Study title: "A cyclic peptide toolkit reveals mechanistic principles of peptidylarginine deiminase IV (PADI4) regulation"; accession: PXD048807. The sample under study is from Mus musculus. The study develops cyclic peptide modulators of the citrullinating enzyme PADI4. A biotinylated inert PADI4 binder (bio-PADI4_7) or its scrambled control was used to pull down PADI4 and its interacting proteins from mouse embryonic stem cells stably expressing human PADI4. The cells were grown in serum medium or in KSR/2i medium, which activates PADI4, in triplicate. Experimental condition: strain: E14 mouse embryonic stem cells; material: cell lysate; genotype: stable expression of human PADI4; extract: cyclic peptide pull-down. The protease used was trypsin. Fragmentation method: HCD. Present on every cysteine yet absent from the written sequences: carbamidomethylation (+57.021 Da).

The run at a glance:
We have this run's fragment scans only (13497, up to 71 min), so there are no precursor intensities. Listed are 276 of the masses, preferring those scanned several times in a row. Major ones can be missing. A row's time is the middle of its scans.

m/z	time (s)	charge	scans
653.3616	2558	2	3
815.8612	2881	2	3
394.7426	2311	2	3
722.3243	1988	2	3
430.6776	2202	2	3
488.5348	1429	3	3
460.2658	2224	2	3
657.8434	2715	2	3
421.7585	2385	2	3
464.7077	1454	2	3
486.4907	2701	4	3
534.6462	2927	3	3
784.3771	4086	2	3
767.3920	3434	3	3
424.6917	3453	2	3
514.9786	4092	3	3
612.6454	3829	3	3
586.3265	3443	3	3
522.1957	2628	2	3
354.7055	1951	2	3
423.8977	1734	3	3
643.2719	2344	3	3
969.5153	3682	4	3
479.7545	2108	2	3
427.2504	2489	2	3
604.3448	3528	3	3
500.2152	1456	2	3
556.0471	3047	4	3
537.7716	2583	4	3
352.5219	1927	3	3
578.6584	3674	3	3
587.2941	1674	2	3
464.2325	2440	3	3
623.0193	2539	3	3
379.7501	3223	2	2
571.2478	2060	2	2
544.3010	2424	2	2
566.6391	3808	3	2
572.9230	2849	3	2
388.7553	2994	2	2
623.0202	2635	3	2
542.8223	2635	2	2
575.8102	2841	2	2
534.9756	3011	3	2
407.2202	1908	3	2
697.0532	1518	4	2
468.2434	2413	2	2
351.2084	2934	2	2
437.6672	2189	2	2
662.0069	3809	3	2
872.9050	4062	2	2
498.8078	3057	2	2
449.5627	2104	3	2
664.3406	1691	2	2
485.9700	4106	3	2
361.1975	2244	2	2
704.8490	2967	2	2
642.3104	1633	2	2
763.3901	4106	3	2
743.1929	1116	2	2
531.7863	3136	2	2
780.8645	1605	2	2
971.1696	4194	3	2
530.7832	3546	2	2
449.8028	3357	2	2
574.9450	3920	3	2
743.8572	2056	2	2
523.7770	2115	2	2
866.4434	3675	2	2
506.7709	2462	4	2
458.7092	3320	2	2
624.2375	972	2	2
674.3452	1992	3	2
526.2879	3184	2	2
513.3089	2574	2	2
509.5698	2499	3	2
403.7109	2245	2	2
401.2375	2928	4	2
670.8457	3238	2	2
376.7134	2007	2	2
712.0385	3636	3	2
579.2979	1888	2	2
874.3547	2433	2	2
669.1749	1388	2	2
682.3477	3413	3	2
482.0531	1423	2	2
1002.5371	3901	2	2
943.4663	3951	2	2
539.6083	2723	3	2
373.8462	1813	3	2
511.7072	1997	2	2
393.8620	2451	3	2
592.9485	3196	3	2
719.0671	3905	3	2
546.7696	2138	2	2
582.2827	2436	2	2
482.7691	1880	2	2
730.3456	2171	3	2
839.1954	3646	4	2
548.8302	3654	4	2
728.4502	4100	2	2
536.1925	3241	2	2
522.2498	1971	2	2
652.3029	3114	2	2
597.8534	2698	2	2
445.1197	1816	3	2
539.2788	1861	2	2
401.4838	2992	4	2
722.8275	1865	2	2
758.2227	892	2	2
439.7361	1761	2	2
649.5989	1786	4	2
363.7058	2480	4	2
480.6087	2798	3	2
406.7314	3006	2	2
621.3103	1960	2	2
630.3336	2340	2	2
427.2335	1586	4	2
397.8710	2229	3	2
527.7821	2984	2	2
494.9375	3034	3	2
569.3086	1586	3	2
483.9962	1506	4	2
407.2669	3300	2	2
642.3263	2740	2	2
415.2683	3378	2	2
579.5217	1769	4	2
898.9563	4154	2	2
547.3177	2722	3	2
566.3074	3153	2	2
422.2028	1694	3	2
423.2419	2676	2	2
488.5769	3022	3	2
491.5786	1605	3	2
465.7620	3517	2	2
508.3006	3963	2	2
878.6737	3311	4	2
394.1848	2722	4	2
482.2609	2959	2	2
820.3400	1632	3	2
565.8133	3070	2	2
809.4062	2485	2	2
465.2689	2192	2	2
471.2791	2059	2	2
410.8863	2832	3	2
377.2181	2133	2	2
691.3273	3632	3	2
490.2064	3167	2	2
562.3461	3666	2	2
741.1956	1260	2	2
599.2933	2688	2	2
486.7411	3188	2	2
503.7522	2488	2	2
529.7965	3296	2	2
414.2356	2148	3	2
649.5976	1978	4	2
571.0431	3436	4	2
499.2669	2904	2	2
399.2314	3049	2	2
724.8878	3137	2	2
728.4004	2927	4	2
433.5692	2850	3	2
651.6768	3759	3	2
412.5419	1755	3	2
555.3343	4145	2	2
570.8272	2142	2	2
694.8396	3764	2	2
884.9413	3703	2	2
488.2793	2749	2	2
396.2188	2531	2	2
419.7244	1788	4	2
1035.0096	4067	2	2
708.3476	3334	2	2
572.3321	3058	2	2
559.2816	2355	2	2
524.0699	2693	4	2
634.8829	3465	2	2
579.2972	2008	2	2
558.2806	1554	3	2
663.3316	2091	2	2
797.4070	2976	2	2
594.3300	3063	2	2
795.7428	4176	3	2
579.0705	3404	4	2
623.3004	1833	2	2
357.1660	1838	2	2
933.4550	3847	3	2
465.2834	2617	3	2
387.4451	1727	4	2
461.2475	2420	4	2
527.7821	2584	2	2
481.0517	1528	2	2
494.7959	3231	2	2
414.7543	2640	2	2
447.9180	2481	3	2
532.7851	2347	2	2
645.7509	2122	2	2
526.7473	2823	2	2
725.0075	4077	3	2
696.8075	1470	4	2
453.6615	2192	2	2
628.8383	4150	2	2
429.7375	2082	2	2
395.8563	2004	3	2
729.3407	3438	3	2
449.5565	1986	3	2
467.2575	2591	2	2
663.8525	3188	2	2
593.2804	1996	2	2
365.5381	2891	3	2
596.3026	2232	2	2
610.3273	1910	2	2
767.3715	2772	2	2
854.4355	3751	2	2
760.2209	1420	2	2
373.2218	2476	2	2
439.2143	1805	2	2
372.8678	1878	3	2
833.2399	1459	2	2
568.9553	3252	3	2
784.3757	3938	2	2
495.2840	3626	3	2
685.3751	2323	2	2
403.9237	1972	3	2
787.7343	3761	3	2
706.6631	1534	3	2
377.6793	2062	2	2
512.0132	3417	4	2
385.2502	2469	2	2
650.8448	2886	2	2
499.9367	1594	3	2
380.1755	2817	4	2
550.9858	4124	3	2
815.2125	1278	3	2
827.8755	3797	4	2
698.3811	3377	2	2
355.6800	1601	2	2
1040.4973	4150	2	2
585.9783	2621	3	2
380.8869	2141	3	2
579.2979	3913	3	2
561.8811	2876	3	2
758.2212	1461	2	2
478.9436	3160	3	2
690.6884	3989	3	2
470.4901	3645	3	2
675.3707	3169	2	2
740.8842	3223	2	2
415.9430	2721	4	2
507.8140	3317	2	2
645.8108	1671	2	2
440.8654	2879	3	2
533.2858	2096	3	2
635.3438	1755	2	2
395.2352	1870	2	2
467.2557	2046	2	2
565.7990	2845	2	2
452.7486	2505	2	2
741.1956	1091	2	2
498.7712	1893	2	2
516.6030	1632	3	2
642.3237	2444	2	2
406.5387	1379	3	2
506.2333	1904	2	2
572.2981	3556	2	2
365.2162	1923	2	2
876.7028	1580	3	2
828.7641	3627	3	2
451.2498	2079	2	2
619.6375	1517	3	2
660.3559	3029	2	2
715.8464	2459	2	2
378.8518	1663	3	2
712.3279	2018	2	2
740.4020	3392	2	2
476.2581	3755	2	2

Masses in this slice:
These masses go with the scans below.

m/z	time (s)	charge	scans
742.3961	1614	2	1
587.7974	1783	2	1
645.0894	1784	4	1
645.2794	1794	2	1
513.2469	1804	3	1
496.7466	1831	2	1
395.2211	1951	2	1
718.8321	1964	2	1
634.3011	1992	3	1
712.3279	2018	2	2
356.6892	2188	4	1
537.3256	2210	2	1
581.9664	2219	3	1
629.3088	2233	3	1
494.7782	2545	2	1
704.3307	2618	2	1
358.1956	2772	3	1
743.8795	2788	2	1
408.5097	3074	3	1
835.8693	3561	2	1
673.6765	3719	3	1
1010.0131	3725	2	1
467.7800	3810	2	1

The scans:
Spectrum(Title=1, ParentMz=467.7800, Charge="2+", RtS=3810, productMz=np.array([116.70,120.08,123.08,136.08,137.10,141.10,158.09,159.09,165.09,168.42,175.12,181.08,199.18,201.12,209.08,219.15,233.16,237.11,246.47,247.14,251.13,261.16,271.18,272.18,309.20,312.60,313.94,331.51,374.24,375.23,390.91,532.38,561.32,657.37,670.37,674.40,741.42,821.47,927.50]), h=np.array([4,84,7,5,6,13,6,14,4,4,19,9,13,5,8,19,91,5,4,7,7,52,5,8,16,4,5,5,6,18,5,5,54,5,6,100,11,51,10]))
Sequence: IFLWSLR [secure, 99%]
Assigned peaks:
  120.08 F immonium
  158.09 y1-NH3
  159.09 W immonium
  175.12 y1
  201.12 int SL
  233.16 a2
  261.16 b2
  271.18 y2-NH3
  374.24 b3
  375.23 y3
  561.32 y4
  657.37 y5-NH3
  674.40 y5
  821.47 y6

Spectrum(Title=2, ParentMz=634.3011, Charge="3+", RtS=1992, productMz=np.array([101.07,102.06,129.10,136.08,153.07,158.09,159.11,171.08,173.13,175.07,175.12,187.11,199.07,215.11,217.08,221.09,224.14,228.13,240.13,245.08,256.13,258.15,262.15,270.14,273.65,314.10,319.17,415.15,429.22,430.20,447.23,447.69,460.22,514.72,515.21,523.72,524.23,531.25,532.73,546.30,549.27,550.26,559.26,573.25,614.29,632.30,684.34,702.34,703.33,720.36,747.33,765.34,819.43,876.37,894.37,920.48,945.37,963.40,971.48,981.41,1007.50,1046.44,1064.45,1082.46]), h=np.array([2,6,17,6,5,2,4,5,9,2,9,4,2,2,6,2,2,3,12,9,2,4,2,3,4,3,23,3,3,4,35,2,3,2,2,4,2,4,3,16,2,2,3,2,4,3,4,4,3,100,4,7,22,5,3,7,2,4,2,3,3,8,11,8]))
Sequence: EKGYATDESTVSSVQGSR [secure, 99%]
Assigned peaks:
  101.07 Q immonium
  102.06 a1
  136.08 Y immonium
  158.09 y1-NH3
  159.11 int VS-CO
  175.07 int SS
  175.12 y1
  187.11 int VS
  199.07 int TD-H2O
  215.11 y4-H2O^2
  217.08 int TD
  221.09 int GY
  228.13 int VQ
  240.13 b2-H2O
  245.08 int DE
  258.15 b2
  262.15 y2
  273.65 y5^2
  319.17 y3
  429.22 y4-H2O
  430.20 y4-NH3
  447.23 y4
  447.69 b8^2
  460.22 b4-H2O
  531.25 b5-H2O
  532.73 b10-H2O^2
  546.30 y5
  549.27 b5
  632.30 b6-H2O
  702.34 y7-H2O
  703.33 y7-NH3
  720.36 y7
  747.33 b7-H2O
  765.34 b7
  819.43 y8
  876.37 b8-H2O
  894.37 b8
  920.48 y9
  963.40 b9-H2O
  981.41 b9
  1007.50 y10
  1064.45 b10-H2O
  1082.46 b10

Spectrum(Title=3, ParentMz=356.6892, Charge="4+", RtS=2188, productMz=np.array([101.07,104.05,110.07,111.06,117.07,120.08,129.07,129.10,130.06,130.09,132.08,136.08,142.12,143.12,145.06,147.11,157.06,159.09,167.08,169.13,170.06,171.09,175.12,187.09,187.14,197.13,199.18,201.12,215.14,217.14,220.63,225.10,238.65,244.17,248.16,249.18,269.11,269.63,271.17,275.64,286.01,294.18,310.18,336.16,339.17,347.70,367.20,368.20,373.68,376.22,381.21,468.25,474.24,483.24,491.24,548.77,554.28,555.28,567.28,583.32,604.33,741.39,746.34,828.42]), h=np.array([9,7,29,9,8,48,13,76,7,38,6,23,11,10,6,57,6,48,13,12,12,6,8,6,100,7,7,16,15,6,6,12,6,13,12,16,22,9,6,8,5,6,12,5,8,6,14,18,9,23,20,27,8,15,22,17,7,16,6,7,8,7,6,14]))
Sequence: LTIMHSHIN[Deamidated]GATK [secure, 99%]
Assigned peaks:
  104.05 M immonium
  110.07 H immonium
  129.10 y1-H2O
  130.09 y1-NH3
  147.11 y1
  187.14 a2
  197.13 b2-H2O
  215.14 b2
  248.16 y2
  376.22 y4
  474.24 y9-H2O^2
  483.24 y9^2
  491.24 y5
  548.77 y10^2
  604.33 y6
  741.39 y7
  828.42 y8

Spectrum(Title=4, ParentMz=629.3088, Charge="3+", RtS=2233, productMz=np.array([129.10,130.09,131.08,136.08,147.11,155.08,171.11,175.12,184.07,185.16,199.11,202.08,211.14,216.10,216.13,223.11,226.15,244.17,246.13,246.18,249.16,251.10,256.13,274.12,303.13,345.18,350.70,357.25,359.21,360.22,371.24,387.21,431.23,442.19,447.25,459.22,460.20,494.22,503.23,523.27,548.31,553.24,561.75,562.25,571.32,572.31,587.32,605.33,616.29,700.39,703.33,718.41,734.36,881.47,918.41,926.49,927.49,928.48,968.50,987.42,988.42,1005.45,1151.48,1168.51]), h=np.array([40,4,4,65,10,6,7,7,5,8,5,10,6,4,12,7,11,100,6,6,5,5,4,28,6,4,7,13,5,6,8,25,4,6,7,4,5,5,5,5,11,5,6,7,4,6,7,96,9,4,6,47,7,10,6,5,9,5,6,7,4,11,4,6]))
Sequence: SKEN[Deamidated]GVSTNSYLGTSNVK [probable, 95%]
Assigned peaks:
  129.10 y1-H2O
  130.09 y1-NH3
  136.08 Y immonium
  147.11 y1
  171.11 int LG
  184.07 int NS-H2O
  199.11 b2-NH3
  202.08 int NS
  216.10 int TN
  216.13 b2
  223.11 int SY-CO
  246.18 y2
  251.10 int SY
  303.13 int STN
  345.18 b3
  350.70 y7-H2O^2
  360.22 y3
  442.19 b4-H2O
  447.25 y4
  460.20 b4
  494.22 b10-H2O^2
  503.23 b10^2
  548.31 y5
  587.32 y6-H2O
  605.33 y6
  616.29 b6
  700.39 y7-H2O
  703.33 b7
  718.41 y7
  881.47 y8
  918.41 b9
  968.50 y9
  987.42 b10-H2O
  988.42 b10-NH3
  1005.45 b10
  1151.48 b11-NH3
  1168.51 b11

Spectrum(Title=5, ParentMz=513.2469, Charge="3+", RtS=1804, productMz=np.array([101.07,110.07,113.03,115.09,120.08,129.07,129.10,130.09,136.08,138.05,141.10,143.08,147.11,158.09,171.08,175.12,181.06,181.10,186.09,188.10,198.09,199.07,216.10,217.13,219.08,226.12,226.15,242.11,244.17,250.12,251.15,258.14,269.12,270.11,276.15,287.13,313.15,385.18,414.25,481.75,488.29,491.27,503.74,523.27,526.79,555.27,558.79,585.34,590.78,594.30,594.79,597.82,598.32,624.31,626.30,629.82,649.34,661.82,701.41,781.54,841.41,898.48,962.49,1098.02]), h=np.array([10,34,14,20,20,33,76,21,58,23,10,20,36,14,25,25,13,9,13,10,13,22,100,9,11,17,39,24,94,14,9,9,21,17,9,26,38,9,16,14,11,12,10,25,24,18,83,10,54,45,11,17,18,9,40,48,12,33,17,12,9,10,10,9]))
Sequence: TNAAAM[Oxidation]NM[Oxidation]GRPFPK [secure, 99%]
Assigned peaks:
  120.08 F immonium
  129.10 y1-H2O
  130.09 y1-NH3
  147.11 y1
  188.10 a2
  198.09 b2-H2O
  199.07 b2-NH3
  216.10 b2
  226.15 y2-H2O
  244.17 y2
  269.12 b3-H2O
  270.11 b3-NH3
  287.13 b3
  481.75 y8^2
  488.29 y4
  523.27 y9-CH4SO^2
  555.27 y9^2
  558.79 y10-CH4SO^2
  590.78 y10^2
  594.30 y11-CH4SO^2
  626.30 y11^2
  629.82 y12-CH4SO^2
  661.82 y12^2
  701.41 y6
  898.48 y8-CH4SO
  962.49 y8

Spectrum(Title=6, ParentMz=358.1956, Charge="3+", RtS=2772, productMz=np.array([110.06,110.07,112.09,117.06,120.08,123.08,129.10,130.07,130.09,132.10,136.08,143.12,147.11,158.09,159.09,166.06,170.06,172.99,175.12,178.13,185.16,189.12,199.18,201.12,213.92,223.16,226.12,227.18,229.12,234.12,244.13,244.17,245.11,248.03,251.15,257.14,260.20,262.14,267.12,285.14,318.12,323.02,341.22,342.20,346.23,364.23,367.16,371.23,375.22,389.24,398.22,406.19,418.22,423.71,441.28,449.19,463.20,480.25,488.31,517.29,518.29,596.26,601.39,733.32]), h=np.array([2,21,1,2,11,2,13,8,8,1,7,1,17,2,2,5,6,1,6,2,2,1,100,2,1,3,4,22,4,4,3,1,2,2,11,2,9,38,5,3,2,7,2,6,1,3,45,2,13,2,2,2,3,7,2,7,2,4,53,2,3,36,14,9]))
Sequence: LLLHFNCR [secure, 99%]
Assigned peaks:
  110.07 H immonium
  112.09 R-NH3 immonium
  120.08 F immonium
  158.09 y1-NH3
  175.12 y1
  199.18 a2
  223.16 int LH-CO
  227.18 b2
  245.11 y5^3
  251.15 int LH
  257.14 int HF-CO
  285.14 int HF
  318.12 y2-NH3
  364.23 int LLH
  367.16 y5^2
  398.22 int LHF
  423.71 y6^2
  449.19 y3
  480.25 y7^2
  596.26 y4
  733.32 y5

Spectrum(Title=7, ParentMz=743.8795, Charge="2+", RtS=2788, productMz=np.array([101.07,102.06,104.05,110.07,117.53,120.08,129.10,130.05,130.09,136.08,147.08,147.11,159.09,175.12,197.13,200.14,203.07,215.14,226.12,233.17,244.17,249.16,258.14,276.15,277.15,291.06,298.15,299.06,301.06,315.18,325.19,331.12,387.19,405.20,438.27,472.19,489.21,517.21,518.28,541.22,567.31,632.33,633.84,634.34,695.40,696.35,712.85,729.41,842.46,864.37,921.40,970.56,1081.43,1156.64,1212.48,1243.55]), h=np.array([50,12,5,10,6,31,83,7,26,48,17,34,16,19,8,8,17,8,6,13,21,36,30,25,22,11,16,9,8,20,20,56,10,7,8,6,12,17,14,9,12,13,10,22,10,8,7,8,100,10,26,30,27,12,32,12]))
Sequence: SDQWKPLNLEEK [secure, 99%]
Assigned peaks:
  101.07 Q immonium
  102.06 E immonium
  129.10 y1-H2O
  130.09 y1-NH3
  147.11 y1
  159.09 W immonium
  203.07 b2
  258.14 y2-H2O
  276.15 y2
  325.19 int PLN
  331.12 b3
  387.19 y3-H2O
  405.20 y3
  438.27 int PLNL
  489.21 a4
  517.21 b4
  518.28 y4
  632.33 y5
  633.84 y10-H2O^2
  634.34 y10-NH3^2
  842.46 y7
  970.56 y8
  1156.64 y9

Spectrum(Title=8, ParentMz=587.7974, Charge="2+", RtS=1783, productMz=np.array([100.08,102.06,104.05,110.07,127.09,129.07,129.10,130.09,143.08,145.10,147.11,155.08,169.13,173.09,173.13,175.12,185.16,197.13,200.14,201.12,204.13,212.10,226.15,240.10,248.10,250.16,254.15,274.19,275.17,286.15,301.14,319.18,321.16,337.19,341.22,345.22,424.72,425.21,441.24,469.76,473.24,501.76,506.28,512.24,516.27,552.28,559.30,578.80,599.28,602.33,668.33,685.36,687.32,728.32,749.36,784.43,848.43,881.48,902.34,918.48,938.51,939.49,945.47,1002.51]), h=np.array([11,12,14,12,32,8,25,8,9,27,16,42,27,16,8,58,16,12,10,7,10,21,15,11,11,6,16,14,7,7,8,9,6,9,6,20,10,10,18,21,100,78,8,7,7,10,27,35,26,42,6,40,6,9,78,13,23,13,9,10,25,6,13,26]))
Sequence: ATGPVM[Oxidation]EQAVR [secure, 99%]
Assigned peaks:
  102.06 E immonium
  104.05 M immonium
  145.10 a2
  155.08 b2-H2O
  169.13 int PV-CO
  173.09 b2
  175.12 y1
  197.13 int PV
  212.10 b3-H2O
  254.15 int GPV
  274.19 y2
  345.22 y3
  424.72 y7^2
  425.21 y7^2 M+1
  441.24 y8-CH4SO^2
  469.76 y9-CH4SO^2
  473.24 y8^2
  501.76 y9^2
  552.28 y10^2
  578.80 prec-H2O^2
  602.33 y5
  685.36 y6-CH4SO
  749.36 y6
  784.43 y7-CH4SO
  848.43 y7
  881.48 y8-CH4SO
  945.47 y8
  1002.51 y9

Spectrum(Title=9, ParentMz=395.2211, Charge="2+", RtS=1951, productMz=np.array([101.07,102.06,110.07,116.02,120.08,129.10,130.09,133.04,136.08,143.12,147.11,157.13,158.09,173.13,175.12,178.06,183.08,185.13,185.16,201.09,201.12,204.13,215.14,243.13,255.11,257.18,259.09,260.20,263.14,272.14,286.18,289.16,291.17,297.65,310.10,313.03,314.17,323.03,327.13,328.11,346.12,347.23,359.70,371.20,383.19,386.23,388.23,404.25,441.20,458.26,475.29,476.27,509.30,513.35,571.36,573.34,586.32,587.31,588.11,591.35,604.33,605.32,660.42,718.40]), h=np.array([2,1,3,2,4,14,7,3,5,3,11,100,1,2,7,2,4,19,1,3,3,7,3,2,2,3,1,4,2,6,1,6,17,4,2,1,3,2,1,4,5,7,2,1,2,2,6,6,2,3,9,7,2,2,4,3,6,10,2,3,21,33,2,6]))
Sequence: ALEESLK [secure, 99%]
Assigned peaks:
  102.06 E immonium
  129.10 y1-H2O
  130.09 y1-NH3
  147.11 y1
  157.13 a2
  173.13 int SL-CO
  185.13 b2
  201.12 int SL
  215.14 int LE-CO
  243.13 int LE
  259.09 int EE
  260.20 y2
  314.17 b3
  328.11 int EES-H2O
  346.12 int EES
  347.23 y3
  359.70 y6^2
  458.26 y4-H2O
  476.27 y4
  587.31 y5-H2O
  605.32 y5
  718.40 y6

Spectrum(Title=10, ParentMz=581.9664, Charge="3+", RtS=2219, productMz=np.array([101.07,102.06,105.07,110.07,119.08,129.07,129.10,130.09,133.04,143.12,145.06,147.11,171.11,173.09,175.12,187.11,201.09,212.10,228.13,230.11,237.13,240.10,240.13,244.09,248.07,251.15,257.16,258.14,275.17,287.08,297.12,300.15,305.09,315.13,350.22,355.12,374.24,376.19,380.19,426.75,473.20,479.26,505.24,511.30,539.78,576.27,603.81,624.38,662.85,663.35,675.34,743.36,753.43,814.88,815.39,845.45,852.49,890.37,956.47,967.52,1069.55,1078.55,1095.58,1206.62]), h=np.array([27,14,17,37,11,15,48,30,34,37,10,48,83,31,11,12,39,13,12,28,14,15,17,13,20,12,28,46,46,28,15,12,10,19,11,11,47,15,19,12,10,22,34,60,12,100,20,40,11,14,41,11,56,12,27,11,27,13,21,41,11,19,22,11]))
Sequence: AEVAEKGDVGLVAENSR [secure, 99%]
Assigned peaks:
  102.06 E immonium
  173.09 a2
  175.12 y1
  201.09 b2
  297.12 int AEN-H2O
  300.15 b3
  315.13 int AEN
  376.19 y3
  505.24 y4
  576.27 y5
  675.34 y6
  845.45 y8
  956.47 b10
  1069.55 b11

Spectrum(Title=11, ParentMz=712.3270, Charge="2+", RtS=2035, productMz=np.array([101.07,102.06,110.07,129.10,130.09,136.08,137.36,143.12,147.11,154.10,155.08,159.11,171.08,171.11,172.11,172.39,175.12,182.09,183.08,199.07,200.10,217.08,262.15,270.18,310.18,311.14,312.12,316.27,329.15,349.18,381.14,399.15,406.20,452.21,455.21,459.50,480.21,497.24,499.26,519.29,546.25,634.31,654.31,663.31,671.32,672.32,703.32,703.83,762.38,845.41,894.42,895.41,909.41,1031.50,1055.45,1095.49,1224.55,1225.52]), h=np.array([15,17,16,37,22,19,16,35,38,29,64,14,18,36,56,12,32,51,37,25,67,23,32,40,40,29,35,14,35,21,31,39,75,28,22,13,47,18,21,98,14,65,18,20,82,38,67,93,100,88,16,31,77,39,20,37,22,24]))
Sequence: QAESVM[Oxidation]QDLGSSR [secure, 99%]
Assigned peaks:
  101.07 a1
  102.06 E immonium
  143.12 int LG-CO
  171.11 int LG
  172.11 a2
  175.12 y1
  182.09 b2-H2O
  183.08 b2-NH3
  199.07 int ES-H2O
  200.10 b2
  217.08 int ES
  262.15 y2
  311.14 b3-H2O
  312.12 b3-NH3
  329.15 b3
  349.18 y3
  399.15 b4-NH3
  406.20 y4
  455.21 y8^2
  497.24 b5-H2O
  519.29 y5
  634.31 y6
  703.32 prec-H2O^2
  703.83 prec-NH3^2
  762.38 y7
  845.41 y8-CH4SO
  909.41 y8
  1031.50 y10-CH4SO
  1095.49 y10
  1224.55 y11

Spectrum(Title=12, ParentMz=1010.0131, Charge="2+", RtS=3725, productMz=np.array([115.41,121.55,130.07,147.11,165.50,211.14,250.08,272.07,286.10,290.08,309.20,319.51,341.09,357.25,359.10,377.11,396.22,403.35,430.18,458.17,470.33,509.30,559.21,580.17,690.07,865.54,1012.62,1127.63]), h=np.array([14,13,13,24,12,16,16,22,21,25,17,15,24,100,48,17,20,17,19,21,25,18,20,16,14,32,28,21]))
Sequence: ECSVTSDLDFPAQVIPLK [probable, 90%]
Assigned peaks:
  147.11 y1
  211.14 int IP
  272.07 b2-H2O
  290.08 b2
  357.25 y3
  359.10 b3-H2O
  377.11 b3
  396.22 int PAQV
  458.17 b4-H2O
  470.33 y4
  509.30 int PAQVI
  559.21 b5-H2O
  865.54 y8
  1012.62 y9
  1127.63 y10

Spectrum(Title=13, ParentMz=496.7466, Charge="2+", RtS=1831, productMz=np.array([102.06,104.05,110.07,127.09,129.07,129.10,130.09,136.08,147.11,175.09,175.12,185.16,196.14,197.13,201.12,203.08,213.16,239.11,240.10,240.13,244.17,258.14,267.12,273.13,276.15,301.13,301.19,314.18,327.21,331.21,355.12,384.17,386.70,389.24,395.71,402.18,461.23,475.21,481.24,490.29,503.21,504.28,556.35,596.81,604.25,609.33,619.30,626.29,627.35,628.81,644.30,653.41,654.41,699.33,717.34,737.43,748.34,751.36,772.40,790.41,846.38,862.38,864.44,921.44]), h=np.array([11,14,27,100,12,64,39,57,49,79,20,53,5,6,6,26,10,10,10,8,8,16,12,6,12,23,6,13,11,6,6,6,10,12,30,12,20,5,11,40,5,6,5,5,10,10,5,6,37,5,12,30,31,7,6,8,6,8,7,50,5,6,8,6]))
Sequence: AMYHTLEK [secure, 99%]
Assigned peaks:
  102.06 E immonium
  104.05 M immonium
  110.07 H immonium
  129.10 y1-H2O
  130.09 y1-NH3
  136.08 Y immonium
  147.11 y1
  175.09 a2
  203.08 b2
  239.11 int HT
  258.14 y2-H2O
  273.13 int YH-CO
  276.15 y2
  301.13 int YH
  314.18 y5^2
  384.17 int YHT-H2O
  386.70 y6-H2O^2
  389.24 y3
  395.71 y6^2
  402.18 int YHT
  461.23 y7^2
  475.21 a4
  481.24 int HTLE
  490.29 y4
  503.21 b4
  604.25 b5
  609.33 y5-H2O
  627.35 y5
  699.33 b6-H2O
  717.34 b6
  772.40 y6-H2O
  790.41 y6
  846.38 b7
  921.44 y7

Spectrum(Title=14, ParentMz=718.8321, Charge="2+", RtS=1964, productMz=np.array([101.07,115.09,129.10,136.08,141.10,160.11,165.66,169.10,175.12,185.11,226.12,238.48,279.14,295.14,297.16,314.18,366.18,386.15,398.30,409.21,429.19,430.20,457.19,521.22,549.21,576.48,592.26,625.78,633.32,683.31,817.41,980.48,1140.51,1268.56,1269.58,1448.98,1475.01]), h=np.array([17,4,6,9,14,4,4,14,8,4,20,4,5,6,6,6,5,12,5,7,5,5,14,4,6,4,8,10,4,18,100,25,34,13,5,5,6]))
Sequence: APQCYPSSVNSAR [secure, 99%]
Assigned peaks:
  101.07 Q immonium
  136.08 Y immonium
  141.10 a2
  169.10 b2
  175.12 y1
  226.12 int PQ
  279.14 b3-H2O
  297.16 b3
  386.15 int PQC
  409.21 y8^2
  429.19 a4
  430.20 y4-NH3
  457.19 b4
  549.21 int PQCY
  625.78 y11-H2O^2
  683.31 y12^2
  817.41 y8
  980.48 y9
  1140.51 y10

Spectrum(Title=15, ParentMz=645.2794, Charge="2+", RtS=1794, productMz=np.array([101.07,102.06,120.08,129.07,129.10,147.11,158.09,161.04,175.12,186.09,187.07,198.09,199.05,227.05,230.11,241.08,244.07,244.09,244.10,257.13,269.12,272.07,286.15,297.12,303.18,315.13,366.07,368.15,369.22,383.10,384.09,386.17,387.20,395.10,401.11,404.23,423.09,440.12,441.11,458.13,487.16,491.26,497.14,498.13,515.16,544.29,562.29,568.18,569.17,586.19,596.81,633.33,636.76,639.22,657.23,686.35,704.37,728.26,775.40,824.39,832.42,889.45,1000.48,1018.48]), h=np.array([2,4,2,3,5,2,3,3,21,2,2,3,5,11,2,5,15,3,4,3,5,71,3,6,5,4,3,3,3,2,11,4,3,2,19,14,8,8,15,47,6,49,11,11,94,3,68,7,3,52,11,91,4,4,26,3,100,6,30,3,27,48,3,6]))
Sequence: CQ[Ammonia-loss]EGGAAAASTQR [favoured, 75%]
Assigned peaks:
  101.07 Q immonium
  102.06 E immonium
  129.07 int GA
  158.09 y1-NH3
  175.12 y1
  186.09 int GGA
  187.07 int EG
  230.11 int TQ
  241.08 int Q[Ammonia-loss]E
  244.07 a2
  244.09 int EGG
  257.13 int GGAA
  272.07 b2
  286.15 y2-NH3
  303.18 y2
  315.13 int EGGA
  383.10 b3-H2O
  384.09 b3-NH3
  387.20 y3-NH3
  401.11 b3
  404.23 y3
  440.12 b4-H2O
  441.11 b4-NH3
  458.13 b4
  487.16 a5
  491.26 y4
  497.14 b5-H2O
  498.13 b5-NH3
  515.16 b5
  544.29 y5-H2O
  562.29 y5
  568.18 b6-H2O
  586.19 b6
  633.33 y6
  636.76 prec-NH3^2
  639.22 b7-H2O
  657.23 b7
  686.35 y7-H2O
  704.37 y7
  728.26 b8
  775.40 y8
  832.42 y9
  889.45 y10
  1000.48 y11-H2O

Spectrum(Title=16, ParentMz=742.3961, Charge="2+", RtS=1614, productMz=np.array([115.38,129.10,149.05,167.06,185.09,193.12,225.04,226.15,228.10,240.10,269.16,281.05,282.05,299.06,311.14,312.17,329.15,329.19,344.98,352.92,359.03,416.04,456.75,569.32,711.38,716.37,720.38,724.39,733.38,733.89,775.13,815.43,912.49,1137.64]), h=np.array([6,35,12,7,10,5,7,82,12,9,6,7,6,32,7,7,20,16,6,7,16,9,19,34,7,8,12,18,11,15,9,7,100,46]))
Sequence: SGTTPKPVTNATPGR [probable, 90%]
Assigned peaks:
  226.15 int PK
  228.10 b3-H2O
  312.17 y3-NH3
  329.15 b4-H2O
  329.19 y3
  456.75 y9^2
  569.32 y11^2
  716.37 y7
  733.38 prec-H2O^2
  733.89 prec-NH3^2
  815.43 y8
  912.49 y9
  1137.64 y11

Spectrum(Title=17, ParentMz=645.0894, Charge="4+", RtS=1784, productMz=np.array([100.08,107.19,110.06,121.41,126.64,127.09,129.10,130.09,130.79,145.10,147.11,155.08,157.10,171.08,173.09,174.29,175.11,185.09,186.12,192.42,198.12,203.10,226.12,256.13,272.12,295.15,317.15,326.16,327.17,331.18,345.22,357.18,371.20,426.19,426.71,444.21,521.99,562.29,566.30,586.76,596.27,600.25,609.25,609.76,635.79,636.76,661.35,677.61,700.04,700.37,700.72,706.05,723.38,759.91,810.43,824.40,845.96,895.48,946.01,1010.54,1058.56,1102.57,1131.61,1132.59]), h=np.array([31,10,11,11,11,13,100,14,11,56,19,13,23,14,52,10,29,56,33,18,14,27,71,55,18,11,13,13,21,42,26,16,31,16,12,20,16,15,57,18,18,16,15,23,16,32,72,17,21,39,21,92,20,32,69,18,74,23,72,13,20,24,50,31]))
Sequence: ATTTSPQTVATTTGKPSASKPGTGTTK [probable, 90%]
Assigned peaks:
  129.10 y1-H2O
  130.09 y1-NH3
  145.10 a2
  147.11 y1
  155.08 b2-H2O
  157.10 int SP-CO
  173.09 b2
  175.11 y3^2
  185.09 int SP
  186.12 int GK
  198.12 int PQ-CO
  203.10 int TT
  226.12 int PQ
  256.13 b3-H2O
  327.17 int PQT
  331.18 y7^2
  357.18 b4-H2O
  444.21 b5-H2O
  566.30 y12^2
  661.35 y7
  700.37 y15-H2O^2
  706.05 y22^3
  759.91 y16^2
  810.43 y17^2
  845.96 y18^2
  895.48 y19^2
  946.01 y20^2
  1058.56 y22^2
  1131.61 y12

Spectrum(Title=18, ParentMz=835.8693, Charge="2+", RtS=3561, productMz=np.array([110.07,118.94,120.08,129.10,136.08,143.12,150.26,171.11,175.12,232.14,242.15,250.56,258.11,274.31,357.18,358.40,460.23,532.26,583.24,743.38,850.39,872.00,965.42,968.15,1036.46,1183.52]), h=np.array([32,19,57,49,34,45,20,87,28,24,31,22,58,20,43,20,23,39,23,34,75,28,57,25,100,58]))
Sequence: VAADMFADGNFNWGR [secure, 99%]
Assigned peaks:
  120.08 F immonium
  143.12 a2
  171.11 b2
  175.12 y1
  232.14 y2
  242.15 b3
  258.11 int AAD
  357.18 b4
  532.26 y4
  850.39 y7
  965.42 y8
  1036.46 y9
  1183.52 y10

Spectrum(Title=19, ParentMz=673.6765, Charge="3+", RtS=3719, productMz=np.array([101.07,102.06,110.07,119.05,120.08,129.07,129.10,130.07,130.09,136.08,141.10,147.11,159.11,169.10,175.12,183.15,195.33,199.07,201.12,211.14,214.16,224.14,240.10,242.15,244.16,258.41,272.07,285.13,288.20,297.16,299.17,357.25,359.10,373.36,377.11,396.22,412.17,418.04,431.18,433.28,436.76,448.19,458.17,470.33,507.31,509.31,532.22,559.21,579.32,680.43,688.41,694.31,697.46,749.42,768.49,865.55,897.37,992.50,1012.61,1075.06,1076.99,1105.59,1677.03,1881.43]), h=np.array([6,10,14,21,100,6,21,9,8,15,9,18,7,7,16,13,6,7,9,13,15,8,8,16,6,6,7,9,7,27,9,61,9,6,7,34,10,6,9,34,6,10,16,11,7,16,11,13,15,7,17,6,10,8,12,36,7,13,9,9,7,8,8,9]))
Same neutral mass as scan 12, at another charge and at about the same time. The peaks in common include scan 12's b3, y1, y3, y4, y8 and y9.
Sequence: ECSVTSDLDFPAQVIPLK [probable, 90%]
Assigned peaks:
  101.07 Q immonium
  102.06 a1
  120.08 F immonium
  129.10 y1-H2O
  130.09 y1-NH3
  147.11 y1
  183.15 int IP-CO
  201.12 int VT
  211.14 int IP
  272.07 b2-H2O
  297.16 int PAQ
  299.17 int AQV
  357.25 y3
  359.10 b3-H2O
  377.11 b3
  396.22 int PAQV
  431.18 int SDLD
  433.28 y8^2
  458.17 b4-H2O
  470.33 y4
  509.31 int PAQVI
  559.21 b5-H2O
  680.43 y6-NH3
  697.46 y6
  768.49 y7
  865.55 y8
  1012.61 y9

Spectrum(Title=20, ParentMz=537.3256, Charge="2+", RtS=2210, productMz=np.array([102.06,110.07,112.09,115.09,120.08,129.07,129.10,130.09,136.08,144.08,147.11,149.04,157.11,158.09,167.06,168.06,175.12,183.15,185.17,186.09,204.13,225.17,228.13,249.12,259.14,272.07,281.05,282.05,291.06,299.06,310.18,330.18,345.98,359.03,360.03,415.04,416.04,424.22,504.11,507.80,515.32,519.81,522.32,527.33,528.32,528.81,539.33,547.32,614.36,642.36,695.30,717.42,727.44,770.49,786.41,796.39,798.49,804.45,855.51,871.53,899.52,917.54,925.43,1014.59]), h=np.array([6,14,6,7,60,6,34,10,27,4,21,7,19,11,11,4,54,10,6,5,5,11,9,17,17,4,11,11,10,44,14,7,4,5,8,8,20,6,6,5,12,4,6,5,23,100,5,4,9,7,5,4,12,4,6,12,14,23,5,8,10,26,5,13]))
Sequence: RISAVSLATR [secure, 99%]
Assigned peaks:
  112.09 R-NH3 immonium
  157.11 y1-H2O
  158.09 y1-NH3
  175.12 y1
  259.14 y2-NH3
  330.18 y3-NH3
  527.33 b5
  528.32 prec-H2O^2
  528.81 prec-NH3^2
  547.32 y5
  614.36 b6
  717.42 y7
  727.44 b7
  770.49 a8
  798.49 b8
  804.45 y8
  871.53 a9
  899.52 b9
  917.54 y9

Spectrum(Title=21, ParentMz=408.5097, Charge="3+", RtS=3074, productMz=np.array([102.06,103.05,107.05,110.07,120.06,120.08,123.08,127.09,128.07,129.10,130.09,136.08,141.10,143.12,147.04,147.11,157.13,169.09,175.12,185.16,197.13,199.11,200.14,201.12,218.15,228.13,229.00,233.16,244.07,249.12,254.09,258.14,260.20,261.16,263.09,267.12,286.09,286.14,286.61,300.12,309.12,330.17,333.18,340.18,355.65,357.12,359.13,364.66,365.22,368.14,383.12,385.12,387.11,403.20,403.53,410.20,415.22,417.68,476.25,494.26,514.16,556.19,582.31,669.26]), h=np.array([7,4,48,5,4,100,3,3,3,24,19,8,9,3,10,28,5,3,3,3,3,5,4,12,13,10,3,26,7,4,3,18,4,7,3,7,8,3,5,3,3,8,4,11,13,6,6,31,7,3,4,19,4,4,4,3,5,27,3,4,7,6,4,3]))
Sequence: DDQNGEAEAFK [uncertain, 55%] or DDQNGEAEFAK [outside chance, 5%]
Assigned peaks for the leading candidate:
  102.06 E immonium
  120.08 F immonium
  129.10 y1-H2O
  130.09 y1-NH3
  147.11 y1
  365.22 y3
  476.25 y4-H2O
  494.26 y4

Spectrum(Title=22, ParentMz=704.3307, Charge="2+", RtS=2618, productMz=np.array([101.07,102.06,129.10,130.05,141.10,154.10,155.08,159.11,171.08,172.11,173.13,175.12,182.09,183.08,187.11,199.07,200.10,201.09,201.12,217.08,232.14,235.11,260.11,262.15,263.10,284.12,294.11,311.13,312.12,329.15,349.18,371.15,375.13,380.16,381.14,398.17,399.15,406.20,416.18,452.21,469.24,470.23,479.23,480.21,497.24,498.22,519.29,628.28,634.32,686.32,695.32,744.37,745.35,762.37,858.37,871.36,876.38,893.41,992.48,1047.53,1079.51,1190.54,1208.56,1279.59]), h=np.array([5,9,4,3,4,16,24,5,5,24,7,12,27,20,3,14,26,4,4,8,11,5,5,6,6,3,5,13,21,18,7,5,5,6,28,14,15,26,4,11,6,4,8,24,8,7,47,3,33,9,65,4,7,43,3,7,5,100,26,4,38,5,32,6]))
Relative to scan 11, the neutral mass is about 15.99 Da lighter. Recurring here: scan 11's b3, y1, y2, y3, y4, y5, y6 and y7. Moved by the same mass: scan 11's y8 to 893.41, y10 to 1079.51, y11 to 1208.56.
Sequence: QAESVMQDLGSSR [secure, 99%]
Assigned peaks:
  101.07 a1
  102.06 E immonium
  159.11 int SV-CO
  172.11 a2
  175.12 y1
  182.09 b2-H2O
  183.08 b2-NH3
  187.11 int SV
  199.07 int ES-H2O
  200.10 b2
  201.09 int AE
  217.08 int ES
  260.11 int MQ
  262.15 y2
  311.13 b3-H2O
  312.12 b3-NH3
  329.15 b3
  349.18 y3
  375.13 int MQD
  398.17 b4-H2O
  399.15 b4-NH3
  406.20 y4
  416.18 b4
  497.24 b5-H2O
  498.22 b5-NH3
  519.29 y5
  628.28 b6-H2O
  634.32 y6
  695.32 prec-H2O^2
  744.37 y7-H2O
  745.35 y7-NH3
  762.37 y7
  871.36 b8-H2O
  876.38 y8-NH3
  893.41 y8
  992.48 y9
  1079.51 y10
  1190.54 y11-H2O
  1208.56 y11
  1279.59 y12

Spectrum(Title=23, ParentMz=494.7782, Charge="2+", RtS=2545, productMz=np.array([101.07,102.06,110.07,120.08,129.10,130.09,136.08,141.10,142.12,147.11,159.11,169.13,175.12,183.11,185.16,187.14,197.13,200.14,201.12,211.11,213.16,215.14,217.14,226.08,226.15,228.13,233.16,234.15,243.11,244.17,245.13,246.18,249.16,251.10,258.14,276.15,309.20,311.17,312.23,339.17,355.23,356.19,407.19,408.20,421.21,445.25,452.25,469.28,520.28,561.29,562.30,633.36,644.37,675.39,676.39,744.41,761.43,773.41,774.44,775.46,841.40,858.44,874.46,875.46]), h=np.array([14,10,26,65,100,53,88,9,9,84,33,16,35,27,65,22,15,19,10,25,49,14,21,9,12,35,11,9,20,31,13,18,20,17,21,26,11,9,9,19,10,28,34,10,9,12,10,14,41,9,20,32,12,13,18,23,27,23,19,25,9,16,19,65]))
Sequence: INQLLMEK [secure, 99%]
Assigned peaks:
  101.07 Q immonium
  102.06 E immonium
  129.10 y1-H2O
  130.09 y1-NH3
  147.11 y1
  200.14 a2
  211.11 b2-NH3
  228.13 b2
  258.14 y2-H2O
  276.15 y2
  339.17 b3-NH3
  355.23 int QLL
  356.19 b3
  452.25 b4-NH3
  469.28 b4
  520.28 y4
  633.36 y5
  761.43 y6
  858.44 y7-NH3
  875.46 y7

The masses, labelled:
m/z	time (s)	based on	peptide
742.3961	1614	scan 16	SGTTPKPVTNATPGR
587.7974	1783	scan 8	ATGPVM[Oxidation]EQAVR
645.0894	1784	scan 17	ATTTSPQTVATTTGKPSASKPGTGTTK
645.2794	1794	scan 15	CQ[Ammonia-loss]EGGAAAASTQR (uncertain)
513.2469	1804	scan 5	TNAAAM[Oxidation]NM[Oxidation]GRPFPK
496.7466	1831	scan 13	AMYHTLEK
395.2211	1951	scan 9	ALEESLK
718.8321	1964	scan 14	APQCYPSSVNSAR
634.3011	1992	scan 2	EKGYATDESTVSSVQGSR
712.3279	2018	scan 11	QAESVM[Oxidation]QDLGSSR
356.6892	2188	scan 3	LTIMHSHIN[Deamidated]GATK
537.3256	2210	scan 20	RISAVSLATR
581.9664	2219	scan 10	AEVAEKGDVGLVAENSR
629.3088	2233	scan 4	SKEN[Deamidated]GVSTNSYLGTSNVK
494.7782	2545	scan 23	INQLLMEK
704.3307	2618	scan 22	QAESVMQDLGSSR
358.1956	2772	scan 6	LLLHFNCR
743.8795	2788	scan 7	SDQWKPLNLEEK
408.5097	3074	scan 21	DDQNGEAEAFK (uncertain)
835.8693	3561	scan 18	VAADMFADGNFNWGR
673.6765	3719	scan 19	ECSVTSDLDFPAQVIPLK
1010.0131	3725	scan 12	ECSVTSDLDFPAQVIPLK
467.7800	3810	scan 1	IFLWSLR